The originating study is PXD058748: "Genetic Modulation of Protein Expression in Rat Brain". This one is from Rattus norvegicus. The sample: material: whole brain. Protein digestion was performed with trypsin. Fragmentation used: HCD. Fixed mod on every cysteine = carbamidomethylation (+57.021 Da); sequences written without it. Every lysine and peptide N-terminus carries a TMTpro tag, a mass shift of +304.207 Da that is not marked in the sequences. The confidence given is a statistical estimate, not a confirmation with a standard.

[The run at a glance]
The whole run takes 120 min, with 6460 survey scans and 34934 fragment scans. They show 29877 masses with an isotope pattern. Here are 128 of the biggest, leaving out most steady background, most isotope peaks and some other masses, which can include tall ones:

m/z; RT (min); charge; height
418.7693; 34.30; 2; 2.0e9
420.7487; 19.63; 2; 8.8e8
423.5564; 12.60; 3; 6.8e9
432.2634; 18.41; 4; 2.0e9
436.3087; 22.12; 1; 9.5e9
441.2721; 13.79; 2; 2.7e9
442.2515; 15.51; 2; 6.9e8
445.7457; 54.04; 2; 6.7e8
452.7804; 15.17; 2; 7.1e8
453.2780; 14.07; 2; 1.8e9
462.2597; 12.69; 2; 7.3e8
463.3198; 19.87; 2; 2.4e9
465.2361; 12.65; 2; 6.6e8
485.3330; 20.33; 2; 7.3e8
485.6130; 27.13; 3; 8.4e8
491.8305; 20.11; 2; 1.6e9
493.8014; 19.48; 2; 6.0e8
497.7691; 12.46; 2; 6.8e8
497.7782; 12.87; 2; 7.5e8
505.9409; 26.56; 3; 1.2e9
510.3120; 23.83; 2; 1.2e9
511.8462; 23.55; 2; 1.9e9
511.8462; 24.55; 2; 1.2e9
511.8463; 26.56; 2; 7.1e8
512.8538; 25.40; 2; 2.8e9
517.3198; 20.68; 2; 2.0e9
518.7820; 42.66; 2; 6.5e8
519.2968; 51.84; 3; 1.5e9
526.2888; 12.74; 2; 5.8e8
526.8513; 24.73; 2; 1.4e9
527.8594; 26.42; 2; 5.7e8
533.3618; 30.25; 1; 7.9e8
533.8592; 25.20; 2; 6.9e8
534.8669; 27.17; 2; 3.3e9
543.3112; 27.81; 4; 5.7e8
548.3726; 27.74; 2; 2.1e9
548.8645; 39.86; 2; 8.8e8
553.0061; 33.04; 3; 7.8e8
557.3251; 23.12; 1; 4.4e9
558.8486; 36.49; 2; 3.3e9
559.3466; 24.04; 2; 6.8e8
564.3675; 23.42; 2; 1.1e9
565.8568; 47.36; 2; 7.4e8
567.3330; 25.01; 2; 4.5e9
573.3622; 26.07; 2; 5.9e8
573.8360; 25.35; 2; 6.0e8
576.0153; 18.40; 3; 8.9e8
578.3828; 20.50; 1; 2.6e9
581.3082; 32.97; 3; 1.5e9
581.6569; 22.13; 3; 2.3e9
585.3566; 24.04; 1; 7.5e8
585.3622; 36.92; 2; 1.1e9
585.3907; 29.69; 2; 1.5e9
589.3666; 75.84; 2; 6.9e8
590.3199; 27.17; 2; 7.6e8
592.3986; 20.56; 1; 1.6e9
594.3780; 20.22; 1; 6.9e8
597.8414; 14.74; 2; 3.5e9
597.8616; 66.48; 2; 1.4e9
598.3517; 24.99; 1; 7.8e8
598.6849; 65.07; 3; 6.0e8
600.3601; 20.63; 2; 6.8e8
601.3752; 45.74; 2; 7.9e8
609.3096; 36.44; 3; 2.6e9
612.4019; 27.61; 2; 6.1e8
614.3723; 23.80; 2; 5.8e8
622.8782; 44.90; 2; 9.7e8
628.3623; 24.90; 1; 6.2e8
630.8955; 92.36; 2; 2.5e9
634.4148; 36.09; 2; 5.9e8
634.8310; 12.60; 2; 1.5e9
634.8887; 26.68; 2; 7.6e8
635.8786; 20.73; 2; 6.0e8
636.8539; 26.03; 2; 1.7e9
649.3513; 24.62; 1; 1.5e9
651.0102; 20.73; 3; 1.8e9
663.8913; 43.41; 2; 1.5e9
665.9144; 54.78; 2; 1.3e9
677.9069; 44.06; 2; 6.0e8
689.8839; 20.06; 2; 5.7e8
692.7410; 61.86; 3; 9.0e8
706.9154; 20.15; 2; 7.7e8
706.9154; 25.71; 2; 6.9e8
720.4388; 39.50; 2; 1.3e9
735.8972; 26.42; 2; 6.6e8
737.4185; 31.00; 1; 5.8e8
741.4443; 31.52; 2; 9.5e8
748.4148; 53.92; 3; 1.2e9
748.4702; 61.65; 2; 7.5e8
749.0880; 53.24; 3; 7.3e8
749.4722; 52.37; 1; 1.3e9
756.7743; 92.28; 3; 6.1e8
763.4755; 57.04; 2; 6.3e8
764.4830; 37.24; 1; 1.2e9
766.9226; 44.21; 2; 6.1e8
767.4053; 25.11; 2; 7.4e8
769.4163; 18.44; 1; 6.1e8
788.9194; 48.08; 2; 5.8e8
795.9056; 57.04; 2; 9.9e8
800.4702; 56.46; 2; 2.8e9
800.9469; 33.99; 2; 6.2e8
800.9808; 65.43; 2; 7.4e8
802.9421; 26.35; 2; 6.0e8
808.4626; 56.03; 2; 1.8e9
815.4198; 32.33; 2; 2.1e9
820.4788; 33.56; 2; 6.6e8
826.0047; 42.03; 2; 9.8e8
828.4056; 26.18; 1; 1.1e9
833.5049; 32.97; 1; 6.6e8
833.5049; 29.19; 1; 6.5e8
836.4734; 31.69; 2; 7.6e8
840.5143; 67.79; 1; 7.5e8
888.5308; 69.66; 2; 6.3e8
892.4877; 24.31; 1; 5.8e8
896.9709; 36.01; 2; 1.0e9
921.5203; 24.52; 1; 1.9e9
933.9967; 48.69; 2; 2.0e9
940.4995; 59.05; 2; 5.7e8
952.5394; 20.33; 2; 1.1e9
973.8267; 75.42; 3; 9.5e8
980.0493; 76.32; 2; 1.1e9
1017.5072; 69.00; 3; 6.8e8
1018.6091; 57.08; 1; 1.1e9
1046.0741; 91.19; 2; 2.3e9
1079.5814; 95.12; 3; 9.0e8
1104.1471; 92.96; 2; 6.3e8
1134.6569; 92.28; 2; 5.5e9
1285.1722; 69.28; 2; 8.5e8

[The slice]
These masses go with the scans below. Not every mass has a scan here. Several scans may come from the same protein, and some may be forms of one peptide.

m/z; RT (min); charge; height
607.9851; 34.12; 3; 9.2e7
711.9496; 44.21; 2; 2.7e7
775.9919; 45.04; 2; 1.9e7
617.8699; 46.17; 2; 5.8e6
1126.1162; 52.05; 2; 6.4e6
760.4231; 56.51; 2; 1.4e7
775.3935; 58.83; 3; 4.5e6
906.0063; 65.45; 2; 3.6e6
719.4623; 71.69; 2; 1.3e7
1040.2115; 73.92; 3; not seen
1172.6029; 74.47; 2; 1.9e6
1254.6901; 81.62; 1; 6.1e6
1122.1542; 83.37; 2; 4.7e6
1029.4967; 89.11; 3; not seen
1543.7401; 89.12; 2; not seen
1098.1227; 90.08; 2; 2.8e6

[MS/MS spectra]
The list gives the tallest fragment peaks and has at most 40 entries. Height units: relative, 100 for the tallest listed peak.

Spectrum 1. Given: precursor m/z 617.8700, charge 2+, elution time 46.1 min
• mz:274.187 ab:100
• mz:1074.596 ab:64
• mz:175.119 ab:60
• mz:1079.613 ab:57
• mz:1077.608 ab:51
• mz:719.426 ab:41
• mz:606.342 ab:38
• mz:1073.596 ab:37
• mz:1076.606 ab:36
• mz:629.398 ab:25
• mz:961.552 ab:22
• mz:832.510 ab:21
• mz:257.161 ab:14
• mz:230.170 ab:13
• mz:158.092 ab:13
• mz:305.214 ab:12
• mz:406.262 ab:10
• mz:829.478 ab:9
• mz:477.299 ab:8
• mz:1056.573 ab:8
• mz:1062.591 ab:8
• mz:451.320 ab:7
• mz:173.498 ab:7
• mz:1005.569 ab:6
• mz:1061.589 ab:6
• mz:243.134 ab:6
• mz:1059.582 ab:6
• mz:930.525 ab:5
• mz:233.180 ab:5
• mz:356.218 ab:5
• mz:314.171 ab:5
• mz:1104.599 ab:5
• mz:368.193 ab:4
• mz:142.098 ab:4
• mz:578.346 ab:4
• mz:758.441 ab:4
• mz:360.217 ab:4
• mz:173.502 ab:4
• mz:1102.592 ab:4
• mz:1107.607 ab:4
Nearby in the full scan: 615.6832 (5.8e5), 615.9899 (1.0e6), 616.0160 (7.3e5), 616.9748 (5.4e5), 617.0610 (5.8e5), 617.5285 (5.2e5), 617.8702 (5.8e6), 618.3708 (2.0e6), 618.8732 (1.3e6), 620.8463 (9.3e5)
Suggested sequence: TAELLEVR, probability 0.99
Protein: Protein ZNF365 (Znf365, Q5PQS2)
Fragment annotation: y1-NH3 (158.092), y1 (175.119), internal-EL (243.134), y2-NH3 (257.161), y2 (274.187), whole tag (305.214), internal-AEL (314.171), internal-ELL (356.218), b1 (406.262), b2 (477.299), a3 (578.346), b3 (606.342), y5 (629.398), b4 (719.426), y6 (758.441), y7 (829.478), b5 (832.510), b6 (961.552)

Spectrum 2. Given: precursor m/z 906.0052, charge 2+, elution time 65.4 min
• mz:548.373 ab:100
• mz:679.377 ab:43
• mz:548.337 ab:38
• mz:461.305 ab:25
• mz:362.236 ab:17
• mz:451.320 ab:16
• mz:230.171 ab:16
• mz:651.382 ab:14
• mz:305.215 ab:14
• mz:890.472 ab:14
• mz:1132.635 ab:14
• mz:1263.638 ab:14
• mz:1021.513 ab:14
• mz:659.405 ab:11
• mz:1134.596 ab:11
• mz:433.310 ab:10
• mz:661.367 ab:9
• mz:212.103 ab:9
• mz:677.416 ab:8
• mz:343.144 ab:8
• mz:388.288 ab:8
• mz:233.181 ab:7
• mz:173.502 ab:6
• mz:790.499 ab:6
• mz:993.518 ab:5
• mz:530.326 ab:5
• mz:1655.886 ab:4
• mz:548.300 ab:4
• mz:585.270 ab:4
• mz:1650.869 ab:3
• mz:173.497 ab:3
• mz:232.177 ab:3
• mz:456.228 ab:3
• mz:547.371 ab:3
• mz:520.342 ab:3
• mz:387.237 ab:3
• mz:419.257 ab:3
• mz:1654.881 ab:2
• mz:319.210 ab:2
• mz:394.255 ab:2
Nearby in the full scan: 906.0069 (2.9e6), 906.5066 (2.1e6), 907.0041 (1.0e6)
Suggested sequence: GVSMPNMLEPK, probability 0.99
Protein: Actin-binding LIM protein 1 (Ablim1, A0A8I5Y6A1)
Fragment annotation: internal-PN (212.103), whole tag (305.215), internal-MPN (343.144), b1 (362.236), a2 (433.310), y1 (451.320), internal-PNML (456.228), b2 (461.305), a3 (520.342), b3-H2O (530.326), b3 (548.337), y2 (548.373), internal-PNMLE (585.270), a4 (651.382), y3-H2O (659.405), b4-H2O (661.367), y3 (677.416), b4 (679.377), y4 (790.499), b6 (890.472), a7 (993.518), b7 (1021.513), y7 (1132.635), b8 (1134.596), b9 (1263.638)

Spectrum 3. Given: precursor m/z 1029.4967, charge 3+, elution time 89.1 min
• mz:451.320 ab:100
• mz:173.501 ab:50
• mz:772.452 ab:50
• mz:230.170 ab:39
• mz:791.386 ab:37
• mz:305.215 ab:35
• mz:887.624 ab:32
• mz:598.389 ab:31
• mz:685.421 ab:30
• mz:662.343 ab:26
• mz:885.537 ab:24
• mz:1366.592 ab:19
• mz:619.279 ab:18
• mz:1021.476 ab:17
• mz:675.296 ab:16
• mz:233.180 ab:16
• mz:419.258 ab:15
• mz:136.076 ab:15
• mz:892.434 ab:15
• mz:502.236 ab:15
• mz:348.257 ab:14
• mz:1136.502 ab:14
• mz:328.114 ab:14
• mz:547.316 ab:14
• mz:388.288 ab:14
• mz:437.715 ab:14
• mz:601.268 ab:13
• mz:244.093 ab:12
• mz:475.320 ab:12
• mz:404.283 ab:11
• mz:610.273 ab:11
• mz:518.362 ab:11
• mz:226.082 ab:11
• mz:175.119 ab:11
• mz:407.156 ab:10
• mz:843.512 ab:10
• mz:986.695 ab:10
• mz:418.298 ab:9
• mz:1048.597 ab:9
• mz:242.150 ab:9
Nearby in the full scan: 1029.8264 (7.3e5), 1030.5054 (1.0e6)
Suggested sequence: NQDETEDTELQGMNEYLSSFK, probability 0.99
Protein: Chromodomain-helicase-DNA-binding protein 4 (Chd4, E9PU01)
Fragment annotation: Y immonium (136.076), internal-LQ (242.150), internal-QD (244.093), whole tag (305.215), internal-NEY (407.156), b1 (419.258), y1 (451.320), b2 (547.316), y2 (598.389), b3 (662.343), y3 (685.421), y4 (772.452), b4 (791.386), y5 (885.537), b5 (892.434), b6 (1021.476), y6 (1048.597), b7 (1136.502), b9 (1366.592)

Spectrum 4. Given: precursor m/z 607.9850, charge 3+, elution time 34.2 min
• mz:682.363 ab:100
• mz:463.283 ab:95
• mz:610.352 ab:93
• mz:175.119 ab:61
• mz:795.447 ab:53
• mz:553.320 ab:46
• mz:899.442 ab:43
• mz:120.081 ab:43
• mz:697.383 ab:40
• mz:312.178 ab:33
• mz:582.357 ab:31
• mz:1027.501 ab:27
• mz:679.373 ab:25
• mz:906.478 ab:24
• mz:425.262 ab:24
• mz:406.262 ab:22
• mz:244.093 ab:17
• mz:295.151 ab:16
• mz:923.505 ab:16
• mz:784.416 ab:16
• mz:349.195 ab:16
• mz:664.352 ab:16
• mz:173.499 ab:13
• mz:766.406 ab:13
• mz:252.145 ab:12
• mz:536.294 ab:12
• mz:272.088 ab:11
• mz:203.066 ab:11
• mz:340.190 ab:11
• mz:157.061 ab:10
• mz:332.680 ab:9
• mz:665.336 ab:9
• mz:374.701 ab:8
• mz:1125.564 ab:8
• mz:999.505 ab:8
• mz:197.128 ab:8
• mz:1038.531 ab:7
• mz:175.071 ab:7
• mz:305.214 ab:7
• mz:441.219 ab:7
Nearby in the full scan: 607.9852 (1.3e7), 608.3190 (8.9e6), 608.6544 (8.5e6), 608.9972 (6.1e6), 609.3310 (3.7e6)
Suggested sequence: TGFSSDQIEQLHR, probability 0.99
Protein: Calcineurin B homologous protein 3 (Tesc, A0ABK0LE29)
Fragment annotation: F immonium (120.081), internal-SS-H2O (157.061), internal-SS (175.071), y1 (175.119), internal-SD (203.066), internal-DQ (244.093), y2-NH3 (295.151), whole tag (305.214), y2 (312.178), y5-H2O++ (332.680), b1 (406.262), y3 (425.262), b2 (463.283), y4-NH3 (536.294), y4 (553.320), a3 (582.357), b3 (610.352), y5-H2O (664.352), y5-NH3 (665.336), b4-H2O (679.373), y5 (682.363), b4 (697.383), b5-H2O (766.406), b5 (784.416), y6 (795.447), b6 (899.442), y7-NH3 (906.478), y7 (923.505), a7 (999.505), b7 (1027.501), y8 (1038.531), y9 (1125.564)

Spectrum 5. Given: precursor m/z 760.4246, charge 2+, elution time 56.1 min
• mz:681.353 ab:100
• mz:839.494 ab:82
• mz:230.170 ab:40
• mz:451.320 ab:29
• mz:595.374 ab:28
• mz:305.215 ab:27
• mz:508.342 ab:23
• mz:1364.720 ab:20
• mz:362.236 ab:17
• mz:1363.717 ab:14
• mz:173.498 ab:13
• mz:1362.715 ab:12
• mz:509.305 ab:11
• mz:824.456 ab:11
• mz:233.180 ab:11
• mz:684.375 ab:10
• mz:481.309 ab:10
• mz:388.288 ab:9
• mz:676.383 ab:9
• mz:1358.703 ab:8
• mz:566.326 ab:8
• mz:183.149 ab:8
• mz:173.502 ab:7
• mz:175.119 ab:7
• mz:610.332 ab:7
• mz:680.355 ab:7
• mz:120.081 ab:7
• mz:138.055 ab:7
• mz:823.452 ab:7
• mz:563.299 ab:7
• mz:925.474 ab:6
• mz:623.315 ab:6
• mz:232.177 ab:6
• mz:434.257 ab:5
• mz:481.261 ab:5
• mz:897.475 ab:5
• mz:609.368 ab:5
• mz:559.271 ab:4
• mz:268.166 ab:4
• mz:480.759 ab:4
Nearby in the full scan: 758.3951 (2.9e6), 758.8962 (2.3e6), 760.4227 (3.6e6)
Suggested sequence: GFGDPFSGK, probability 0.99
Protein: Epidermal growth factor receptor substrate 15-like 1 (Eps15l1, A0A8I6A726)
Fragment annotation: F immonium (120.081), whole tag (305.215), b1 (362.236), y1 (451.320), a2 (481.309), y2 (508.342), b2 (509.305), b3 (566.326), y3 (595.374), b4 (681.353), y5 (839.494), a6 (897.475), b6 (925.474)

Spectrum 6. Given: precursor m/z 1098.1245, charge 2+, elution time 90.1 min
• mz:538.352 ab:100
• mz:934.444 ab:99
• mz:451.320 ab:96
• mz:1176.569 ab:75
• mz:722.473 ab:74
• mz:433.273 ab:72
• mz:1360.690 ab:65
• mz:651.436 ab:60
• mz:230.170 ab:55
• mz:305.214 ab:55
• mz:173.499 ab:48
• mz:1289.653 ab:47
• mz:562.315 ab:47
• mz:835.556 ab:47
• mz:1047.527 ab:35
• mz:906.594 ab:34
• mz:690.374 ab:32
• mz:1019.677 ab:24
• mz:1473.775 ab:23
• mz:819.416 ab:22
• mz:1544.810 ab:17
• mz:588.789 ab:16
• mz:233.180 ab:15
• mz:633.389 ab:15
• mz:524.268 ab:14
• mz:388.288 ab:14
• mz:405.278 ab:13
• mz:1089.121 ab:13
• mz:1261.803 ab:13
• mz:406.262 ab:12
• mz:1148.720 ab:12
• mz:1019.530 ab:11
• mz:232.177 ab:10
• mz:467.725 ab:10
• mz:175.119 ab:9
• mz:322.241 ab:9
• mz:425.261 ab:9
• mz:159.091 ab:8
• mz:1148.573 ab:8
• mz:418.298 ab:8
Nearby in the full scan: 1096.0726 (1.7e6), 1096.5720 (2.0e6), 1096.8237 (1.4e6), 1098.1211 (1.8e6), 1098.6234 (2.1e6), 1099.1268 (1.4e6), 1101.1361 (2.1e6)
Suggested sequence: QEQEDLELAIALSK, probability 0.99
Protein: Epidermal growth factor receptor substrate 15-like 1 (Eps15l1, A0A8I6A726)
Fragment annotation: whole tag (305.214), a1 (405.278), b1 (433.273), y1 (451.320), y2 (538.352), b2 (562.315), y3 (651.436), b3 (690.374), y4 (722.473), b4 (819.416), y5 (835.556), y6 (906.594), b5 (934.444), a6 (1019.530), y7 (1019.677), b6 (1047.527), prec-H2O++ (1089.121), a7 (1148.573), y8 (1148.720), b7 (1176.569), y9 (1261.803), b8 (1289.653), b9 (1360.690), b10 (1473.775), b11 (1544.810)

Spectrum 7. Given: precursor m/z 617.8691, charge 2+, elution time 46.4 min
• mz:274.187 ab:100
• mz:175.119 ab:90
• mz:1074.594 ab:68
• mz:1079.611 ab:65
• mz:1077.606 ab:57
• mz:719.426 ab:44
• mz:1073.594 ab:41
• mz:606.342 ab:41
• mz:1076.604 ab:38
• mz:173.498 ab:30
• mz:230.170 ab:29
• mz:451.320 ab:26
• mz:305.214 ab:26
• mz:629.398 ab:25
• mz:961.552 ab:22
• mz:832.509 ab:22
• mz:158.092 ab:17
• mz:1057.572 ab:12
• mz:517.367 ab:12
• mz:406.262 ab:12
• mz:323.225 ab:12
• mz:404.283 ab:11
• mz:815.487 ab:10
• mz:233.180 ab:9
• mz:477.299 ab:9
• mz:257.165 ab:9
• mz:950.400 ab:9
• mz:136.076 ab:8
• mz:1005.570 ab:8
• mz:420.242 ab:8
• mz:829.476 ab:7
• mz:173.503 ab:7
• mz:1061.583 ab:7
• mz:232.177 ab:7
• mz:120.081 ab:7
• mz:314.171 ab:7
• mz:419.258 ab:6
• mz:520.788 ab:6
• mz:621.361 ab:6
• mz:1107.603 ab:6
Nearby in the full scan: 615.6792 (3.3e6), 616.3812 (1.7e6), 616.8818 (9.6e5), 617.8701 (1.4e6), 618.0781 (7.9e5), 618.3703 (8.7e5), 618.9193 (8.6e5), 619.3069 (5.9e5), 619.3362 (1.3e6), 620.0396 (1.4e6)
The same precursor as scan 1 and at about the same time. Recurring here: scan 1's b3, b4, b5, b6, y1, y2, y5 and y7.
Suggested sequence: TAELLEVR, probability 0.99
Protein: Protein ZNF365 (Znf365, Q5PQS2)
Fragment annotation: y1-NH3 (158.092), y1 (175.119), y2 (274.187), whole tag (305.214), internal-AEL (314.171), b1 (406.262), b2 (477.299), b3 (606.342), y5 (629.398), b4 (719.426), y7 (829.476), b5 (832.509), b6 (961.552)

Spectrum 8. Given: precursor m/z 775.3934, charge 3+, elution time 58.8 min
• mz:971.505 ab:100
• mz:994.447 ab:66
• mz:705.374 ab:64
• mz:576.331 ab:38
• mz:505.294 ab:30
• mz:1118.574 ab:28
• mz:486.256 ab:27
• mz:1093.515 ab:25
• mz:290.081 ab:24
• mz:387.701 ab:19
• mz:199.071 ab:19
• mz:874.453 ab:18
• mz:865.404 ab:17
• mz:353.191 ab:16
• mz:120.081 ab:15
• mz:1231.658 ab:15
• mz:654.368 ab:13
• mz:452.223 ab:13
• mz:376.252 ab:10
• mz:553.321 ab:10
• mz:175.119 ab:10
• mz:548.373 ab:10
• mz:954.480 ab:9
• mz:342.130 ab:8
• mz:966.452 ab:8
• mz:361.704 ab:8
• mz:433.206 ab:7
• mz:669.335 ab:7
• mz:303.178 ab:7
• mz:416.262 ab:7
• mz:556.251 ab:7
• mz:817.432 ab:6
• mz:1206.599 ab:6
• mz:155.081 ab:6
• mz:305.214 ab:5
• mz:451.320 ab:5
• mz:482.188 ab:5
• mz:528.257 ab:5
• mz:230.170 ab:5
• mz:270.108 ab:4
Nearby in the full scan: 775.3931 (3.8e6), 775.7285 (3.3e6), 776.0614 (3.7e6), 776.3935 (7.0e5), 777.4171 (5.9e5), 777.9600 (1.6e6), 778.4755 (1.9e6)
Suggested sequence: AEAECEVLFPGYTHLQR, probability 0.99
Protein: Argininosuccinate lyase (Asl, P20673)
Fragment annotation: F immonium (120.081), internal-PG (155.081), y1 (175.119), internal-EC (290.081), y2 (303.178), whole tag (305.214), b1 (376.252), y3 (416.262), y8++ (486.256), b2 (505.294), y4 (553.321), internal-PGYTH (556.251), b3 (576.331), y5 (654.368), internal-PGYTHL (669.335), b4 (705.374), y6 (817.432), b5 (865.404), y7 (874.453), y8-NH3 (954.480), y16-NH3++ (966.452), y8 (971.505), b6 (994.447), b7 (1093.515), y9 (1118.574), b8 (1206.599), y10 (1231.658)

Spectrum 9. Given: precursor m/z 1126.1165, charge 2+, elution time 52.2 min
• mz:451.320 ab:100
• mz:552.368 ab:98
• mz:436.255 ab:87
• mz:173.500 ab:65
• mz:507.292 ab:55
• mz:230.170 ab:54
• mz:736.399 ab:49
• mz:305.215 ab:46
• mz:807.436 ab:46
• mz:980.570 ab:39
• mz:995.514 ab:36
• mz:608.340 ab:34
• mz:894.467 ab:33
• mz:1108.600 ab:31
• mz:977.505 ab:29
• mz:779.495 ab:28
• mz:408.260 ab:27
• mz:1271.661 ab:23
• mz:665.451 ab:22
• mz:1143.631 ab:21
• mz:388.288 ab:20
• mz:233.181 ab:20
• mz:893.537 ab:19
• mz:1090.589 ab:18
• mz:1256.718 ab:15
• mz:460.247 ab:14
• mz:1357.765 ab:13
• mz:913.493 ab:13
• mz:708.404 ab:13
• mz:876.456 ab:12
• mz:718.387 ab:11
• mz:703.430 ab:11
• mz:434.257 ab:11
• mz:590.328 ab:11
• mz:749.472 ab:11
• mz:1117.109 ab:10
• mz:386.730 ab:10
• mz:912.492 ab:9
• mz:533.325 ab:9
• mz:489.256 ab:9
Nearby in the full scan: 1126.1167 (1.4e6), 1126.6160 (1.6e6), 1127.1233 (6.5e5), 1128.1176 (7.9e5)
Suggested sequence: MATQASTLYSNNITK, probability 0.99
Protein: proton-translocating NAD(P)(+) transhydrogenase (Nnt, A0A8I6A0P0)
Fragment annotation: whole tag (305.215), a1 (408.260), b1 (436.255), y1 (451.320), b2 (507.292), y2 (552.368), b3-H2O (590.328), b3 (608.340), y3 (665.451), a4 (708.404), b4-H2O (718.387), b4 (736.399), y4 (779.495), b5 (807.436), b6-H2O (876.456), y5 (893.537), b6 (894.467), b7-H2O (977.505), y6 (980.570), b7 (995.514), b8-H2O (1090.589), b8 (1108.600), prec-H2O++ (1117.109), y7 (1143.631), y8 (1256.718), b9 (1271.661), y9 (1357.765)

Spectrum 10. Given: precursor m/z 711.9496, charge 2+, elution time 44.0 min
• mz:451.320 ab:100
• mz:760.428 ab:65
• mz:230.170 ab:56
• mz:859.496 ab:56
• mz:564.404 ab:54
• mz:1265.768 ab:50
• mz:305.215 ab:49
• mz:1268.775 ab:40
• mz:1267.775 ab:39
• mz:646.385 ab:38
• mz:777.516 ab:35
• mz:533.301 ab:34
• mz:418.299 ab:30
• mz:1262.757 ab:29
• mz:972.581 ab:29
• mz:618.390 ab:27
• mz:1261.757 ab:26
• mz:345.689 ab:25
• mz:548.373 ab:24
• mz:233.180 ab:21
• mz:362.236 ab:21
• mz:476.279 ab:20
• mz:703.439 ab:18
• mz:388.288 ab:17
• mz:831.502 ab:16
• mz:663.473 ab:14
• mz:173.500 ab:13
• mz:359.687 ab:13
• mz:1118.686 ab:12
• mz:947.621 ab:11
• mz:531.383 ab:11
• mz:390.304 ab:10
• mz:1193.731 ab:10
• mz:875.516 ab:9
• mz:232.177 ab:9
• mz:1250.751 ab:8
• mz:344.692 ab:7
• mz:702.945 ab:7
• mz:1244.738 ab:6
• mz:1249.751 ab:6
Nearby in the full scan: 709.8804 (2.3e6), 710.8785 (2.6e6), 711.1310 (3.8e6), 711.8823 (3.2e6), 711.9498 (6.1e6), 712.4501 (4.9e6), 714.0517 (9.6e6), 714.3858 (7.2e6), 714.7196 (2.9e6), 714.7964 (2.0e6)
Suggested sequence: GNGINVLK, probability 0.80 or GNGINVIK, probability 0.20
The sequence fits with Ile and with Leu.
Protein: Mitochondrial adenyl nucleotide antiporter SLC25A25 (Slc25a25, Q8K3P6) (or a close relative)
Fragment annotation (first sequence): whole tag (305.215), b1 (362.236), y1 (451.320), b2 (476.279), b3 (533.301), y2 (564.404), a4 (618.390), b4 (646.385), y3 (663.473), prec-H2O++ (702.945), prec-NH3++ (703.439), b5 (760.428), y4 (777.516), a6 (831.502), b6 (859.496), y6 (947.621), b7 (972.581)

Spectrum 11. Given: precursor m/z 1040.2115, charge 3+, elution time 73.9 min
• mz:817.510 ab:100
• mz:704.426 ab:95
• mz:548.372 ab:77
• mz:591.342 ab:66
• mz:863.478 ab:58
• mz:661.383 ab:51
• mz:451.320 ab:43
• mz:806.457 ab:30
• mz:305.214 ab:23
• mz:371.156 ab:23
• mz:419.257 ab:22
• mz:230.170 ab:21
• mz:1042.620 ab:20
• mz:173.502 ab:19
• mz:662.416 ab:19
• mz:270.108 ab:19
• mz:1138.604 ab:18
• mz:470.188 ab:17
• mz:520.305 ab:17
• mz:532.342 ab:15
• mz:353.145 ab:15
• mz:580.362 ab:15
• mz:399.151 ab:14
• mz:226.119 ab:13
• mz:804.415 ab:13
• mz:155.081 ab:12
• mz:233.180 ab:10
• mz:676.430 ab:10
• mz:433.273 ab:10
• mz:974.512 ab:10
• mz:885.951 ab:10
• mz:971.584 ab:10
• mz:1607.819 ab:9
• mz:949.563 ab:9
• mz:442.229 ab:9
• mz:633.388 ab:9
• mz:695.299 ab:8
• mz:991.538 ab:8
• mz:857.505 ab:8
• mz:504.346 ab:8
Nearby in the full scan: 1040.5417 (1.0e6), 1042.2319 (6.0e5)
Suggested sequence: GASAILPGAPGDEAPGSEVFQGPEEK, probability 0.99
Protein: Protein Niban 1 (Niban1, Q9ESN0)
Fragment annotation: internal-PG (155.081), internal-PGA (226.119), internal-PGD (270.108), whole tag (305.214), internal-PGSE (371.156), internal-PGDE (399.151), b2 (433.273), y1 (451.320), internal-PGDEA (470.188), b3 (520.305), y2 (580.362), b4 (591.342), a5 (676.430), b5 (704.426), y12++ (804.415), y4 (806.457), b6 (817.510), y5 (863.478), b8 (971.584), y6-NH3 (974.512), y6 (991.538), b9 (1042.620), y7 (1138.604), y12 (1607.819)

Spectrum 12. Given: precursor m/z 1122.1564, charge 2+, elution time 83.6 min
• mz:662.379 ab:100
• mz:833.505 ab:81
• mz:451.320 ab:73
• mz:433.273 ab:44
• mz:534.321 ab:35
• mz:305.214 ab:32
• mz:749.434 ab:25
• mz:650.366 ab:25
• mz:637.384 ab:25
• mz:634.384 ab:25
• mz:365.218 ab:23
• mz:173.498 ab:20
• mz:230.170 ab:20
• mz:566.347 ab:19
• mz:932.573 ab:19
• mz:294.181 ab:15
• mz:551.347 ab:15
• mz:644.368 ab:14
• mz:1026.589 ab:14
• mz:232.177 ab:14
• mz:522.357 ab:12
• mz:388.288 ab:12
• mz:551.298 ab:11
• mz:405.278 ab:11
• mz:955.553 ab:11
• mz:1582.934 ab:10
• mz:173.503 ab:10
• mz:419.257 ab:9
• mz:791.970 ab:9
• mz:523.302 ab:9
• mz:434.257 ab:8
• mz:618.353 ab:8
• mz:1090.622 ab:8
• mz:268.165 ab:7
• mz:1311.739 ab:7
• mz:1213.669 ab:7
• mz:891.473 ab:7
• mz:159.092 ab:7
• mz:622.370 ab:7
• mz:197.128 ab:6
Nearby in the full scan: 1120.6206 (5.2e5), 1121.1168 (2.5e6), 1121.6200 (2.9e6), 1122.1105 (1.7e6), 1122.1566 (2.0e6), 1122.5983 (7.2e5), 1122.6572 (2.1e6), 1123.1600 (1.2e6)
Suggested sequence: QTQPPVAWVVPVADK, probability 0.99
Protein: Epidermal growth factor receptor substrate 15-like 1 (Eps15l1, A0A8I6A726)
Fragment annotation: W immonium (159.092), internal-PV (197.128), internal-PVA (268.165), internal-PPV (294.181), whole tag (305.214), internal-PPVA (365.218), a1 (405.278), b1 (433.273), y1 (451.320), b2 (534.321), internal-PPVAW (551.298), y2 (566.347), a3 (634.384), y3 (637.384), b3-H2O (644.368), internal-PPVAWV (650.366), b3 (662.379), y5 (833.505), y6 (932.573), b6 (955.553), b7 (1026.589), b9 (1311.739)

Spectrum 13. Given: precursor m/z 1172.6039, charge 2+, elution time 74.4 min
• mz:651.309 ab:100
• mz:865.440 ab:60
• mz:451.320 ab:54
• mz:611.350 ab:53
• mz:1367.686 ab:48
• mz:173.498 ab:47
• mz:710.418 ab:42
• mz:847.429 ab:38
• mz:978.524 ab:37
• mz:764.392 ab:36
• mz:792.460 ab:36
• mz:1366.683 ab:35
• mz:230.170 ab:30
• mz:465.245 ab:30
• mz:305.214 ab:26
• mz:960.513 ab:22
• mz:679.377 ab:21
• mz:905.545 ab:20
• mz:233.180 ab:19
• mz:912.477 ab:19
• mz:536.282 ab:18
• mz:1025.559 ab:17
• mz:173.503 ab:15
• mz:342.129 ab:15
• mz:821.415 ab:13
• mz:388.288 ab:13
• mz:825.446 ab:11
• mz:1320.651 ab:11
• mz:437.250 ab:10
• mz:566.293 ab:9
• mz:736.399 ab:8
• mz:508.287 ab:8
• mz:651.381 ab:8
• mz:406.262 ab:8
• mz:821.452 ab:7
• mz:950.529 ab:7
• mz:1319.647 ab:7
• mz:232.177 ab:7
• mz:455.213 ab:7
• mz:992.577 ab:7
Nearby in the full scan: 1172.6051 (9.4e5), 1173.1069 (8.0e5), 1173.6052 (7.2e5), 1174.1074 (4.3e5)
Suggested sequence: CADLTLPEDISDVCK, probability 0.99
Protein: TBC1 domain containing kinase (Tbck, A0ABK0M685)
Fragment annotation: whole tag (305.214), internal-PED (342.129), a1 (437.250), y1 (451.320), internal-LPED (455.213), b1 (465.245), a2 (508.287), b2 (536.282), y2 (611.350), b3 (651.309), y3 (710.418), a4 (736.399), b4 (764.392), y4 (825.446), b5-H2O (847.429), b5 (865.440), y5 (912.477), a6 (950.529), b6-H2O (960.513), b6 (978.524), y6 (1025.559), b9 (1319.647), y9 (1366.683), y9 13C (1367.686)

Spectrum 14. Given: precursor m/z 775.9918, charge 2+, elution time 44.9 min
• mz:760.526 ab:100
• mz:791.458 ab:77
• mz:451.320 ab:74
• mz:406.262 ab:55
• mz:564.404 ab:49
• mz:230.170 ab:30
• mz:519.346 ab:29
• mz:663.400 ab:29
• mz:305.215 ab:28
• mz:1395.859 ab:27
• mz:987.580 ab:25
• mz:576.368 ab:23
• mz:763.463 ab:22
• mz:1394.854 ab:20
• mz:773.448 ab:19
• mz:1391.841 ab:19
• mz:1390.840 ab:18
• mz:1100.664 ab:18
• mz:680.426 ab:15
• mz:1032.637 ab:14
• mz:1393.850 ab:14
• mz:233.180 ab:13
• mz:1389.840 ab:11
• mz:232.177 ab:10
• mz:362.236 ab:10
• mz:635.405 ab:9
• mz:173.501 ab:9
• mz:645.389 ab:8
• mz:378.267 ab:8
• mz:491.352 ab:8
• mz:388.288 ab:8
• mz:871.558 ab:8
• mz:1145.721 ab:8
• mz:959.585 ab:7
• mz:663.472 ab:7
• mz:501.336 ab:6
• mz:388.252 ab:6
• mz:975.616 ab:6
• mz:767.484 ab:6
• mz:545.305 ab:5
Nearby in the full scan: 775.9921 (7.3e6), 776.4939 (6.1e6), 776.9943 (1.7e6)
Suggested sequence: TLGSQPVLK, probability 0.99
Protein: Semaphorin-4A (Sema4a, A6J676)
Fragment annotation: whole tag (305.215), a1 (378.267), b1 (406.262), y1 (451.320), a2 (491.352), b2-H2O (501.336), b2 (519.346), y2 (564.404), b3 (576.368), a4 (635.405), b4-H2O (645.389), b4 (663.400), y3 (663.472), y4 (760.526), a5 (763.463), prec-NH3++ (767.484), b5-H2O (773.448), b5 (791.458), y5-NH3 (871.558), a7 (959.585), y6 (975.616), b7 (987.580), y7 (1032.637), b8 (1100.664), y8 (1145.721)

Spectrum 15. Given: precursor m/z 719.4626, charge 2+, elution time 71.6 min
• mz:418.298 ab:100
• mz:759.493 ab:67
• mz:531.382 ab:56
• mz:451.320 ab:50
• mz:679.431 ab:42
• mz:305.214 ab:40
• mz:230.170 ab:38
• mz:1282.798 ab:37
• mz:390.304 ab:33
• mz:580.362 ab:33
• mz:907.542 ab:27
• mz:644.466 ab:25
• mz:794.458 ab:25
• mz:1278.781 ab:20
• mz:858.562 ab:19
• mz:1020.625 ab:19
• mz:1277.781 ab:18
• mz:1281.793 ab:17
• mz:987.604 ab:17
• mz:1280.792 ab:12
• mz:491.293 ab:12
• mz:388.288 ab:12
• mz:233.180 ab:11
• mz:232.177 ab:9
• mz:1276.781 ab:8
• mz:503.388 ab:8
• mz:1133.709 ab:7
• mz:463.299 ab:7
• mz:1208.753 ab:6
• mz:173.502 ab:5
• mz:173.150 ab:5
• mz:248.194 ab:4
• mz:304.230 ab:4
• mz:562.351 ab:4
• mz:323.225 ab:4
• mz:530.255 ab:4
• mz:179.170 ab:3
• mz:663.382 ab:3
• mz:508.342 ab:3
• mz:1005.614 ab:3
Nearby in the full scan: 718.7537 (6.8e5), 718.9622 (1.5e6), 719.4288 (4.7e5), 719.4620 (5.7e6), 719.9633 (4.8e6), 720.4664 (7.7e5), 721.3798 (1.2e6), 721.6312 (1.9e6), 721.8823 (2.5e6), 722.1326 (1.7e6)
Suggested sequence: LILDVEK, probability 0.90
Protein: Vesicle amine transport 1-like (Vat1l, M0R3N4)
Fragment annotation: whole tag (305.214), a1 (390.304), b1 (418.298), y1 (451.320), a2 (503.388), b2 (531.382), y2-H2O (562.351), y2 (580.362), b3 (644.466), y3 (679.431), b4 (759.493), y4 (794.458), b5 (858.562), y5 (907.542), b6 (987.604), y6 (1020.625)

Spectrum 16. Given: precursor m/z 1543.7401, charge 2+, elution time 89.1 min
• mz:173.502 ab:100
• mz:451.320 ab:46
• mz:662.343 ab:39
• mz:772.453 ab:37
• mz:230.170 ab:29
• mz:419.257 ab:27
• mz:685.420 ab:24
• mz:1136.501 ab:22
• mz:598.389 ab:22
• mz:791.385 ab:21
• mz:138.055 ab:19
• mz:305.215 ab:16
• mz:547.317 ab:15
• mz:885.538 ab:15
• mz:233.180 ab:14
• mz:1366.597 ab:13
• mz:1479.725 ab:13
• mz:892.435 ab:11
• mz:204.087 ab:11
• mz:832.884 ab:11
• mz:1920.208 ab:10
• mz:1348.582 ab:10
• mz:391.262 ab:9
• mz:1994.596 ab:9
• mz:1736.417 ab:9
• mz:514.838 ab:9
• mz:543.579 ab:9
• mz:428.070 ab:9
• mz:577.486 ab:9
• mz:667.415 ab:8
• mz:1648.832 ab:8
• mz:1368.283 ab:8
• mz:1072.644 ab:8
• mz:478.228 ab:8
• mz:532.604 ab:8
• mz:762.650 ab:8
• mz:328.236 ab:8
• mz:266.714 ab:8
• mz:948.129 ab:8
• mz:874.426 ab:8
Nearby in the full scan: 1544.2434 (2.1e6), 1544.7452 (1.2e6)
Same neutral mass as scan 3, in a different charge state and at about the same time. The peaks in common include scan 3's b5, b7, b9, y1, y2, y3, y4 and y5.
Suggested sequence: NQDETEDTELQGMNEYLSSFK, probability 0.99
Protein: Chromodomain-helicase-DNA-binding protein 4 (Chd4, E9PU01)
Fragment annotation: whole tag (305.215), a1 (391.262), b1 (419.257), y1 (451.320), b2 (547.317), y2 (598.389), b3 (662.343), y3-H2O (667.415), y3 (685.420), y4 (772.453), b4 (791.385), b5-H2O (874.426), y5 (885.538), b5 (892.435), b7 (1136.501), b9-H2O (1348.582), b9 (1366.597)

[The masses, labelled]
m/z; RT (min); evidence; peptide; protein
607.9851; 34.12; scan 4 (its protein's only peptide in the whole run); TGFSSDQIEQLHR; Tesc (rests on one peptide)
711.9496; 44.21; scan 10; GNGINVLK (I or L uncertain); Slc25a25 (or a close relative)
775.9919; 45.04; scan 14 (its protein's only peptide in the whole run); TLGSQPVLK; Sema4a (rests on one peptide)
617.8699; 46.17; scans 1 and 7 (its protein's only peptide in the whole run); TAELLEVR; Znf365 (rests on one peptide)
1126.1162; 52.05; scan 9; MATQASTLYSNNITK; Nnt
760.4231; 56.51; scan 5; GFGDPFSGK; Eps15l1
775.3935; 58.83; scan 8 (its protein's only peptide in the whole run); AEAECEVLFPGYTHLQR; Asl (rests on one peptide)
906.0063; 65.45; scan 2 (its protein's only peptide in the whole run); GVSMPNMLEPK; Ablim1 (rests on one peptide)
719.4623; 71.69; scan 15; LILDVEK; Vat1l
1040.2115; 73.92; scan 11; GASAILPGAPGDEAPGSEVFQGPEEK; Niban1
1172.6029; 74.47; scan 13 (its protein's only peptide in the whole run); CADLTLPEDISDVCK; Tbck (rests on one peptide)
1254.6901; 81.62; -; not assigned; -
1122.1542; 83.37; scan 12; QTQPPVAWVVPVADK; Eps15l1
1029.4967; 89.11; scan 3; NQDETEDTELQGMNEYLSSFK; Chd4
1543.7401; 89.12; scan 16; NQDETEDTELQGMNEYLSSFK; Chd4
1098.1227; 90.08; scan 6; QEQEDLELAIALSK; Eps15l1

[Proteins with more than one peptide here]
- Scans 5, 6 and 12: 3 peptides of Epidermal growth factor receptor substrate 15-like 1 (Eps15l1, A0A8I6A726). These scans cover residues 262-276, 846-854 and 907-920 of its 925 residues.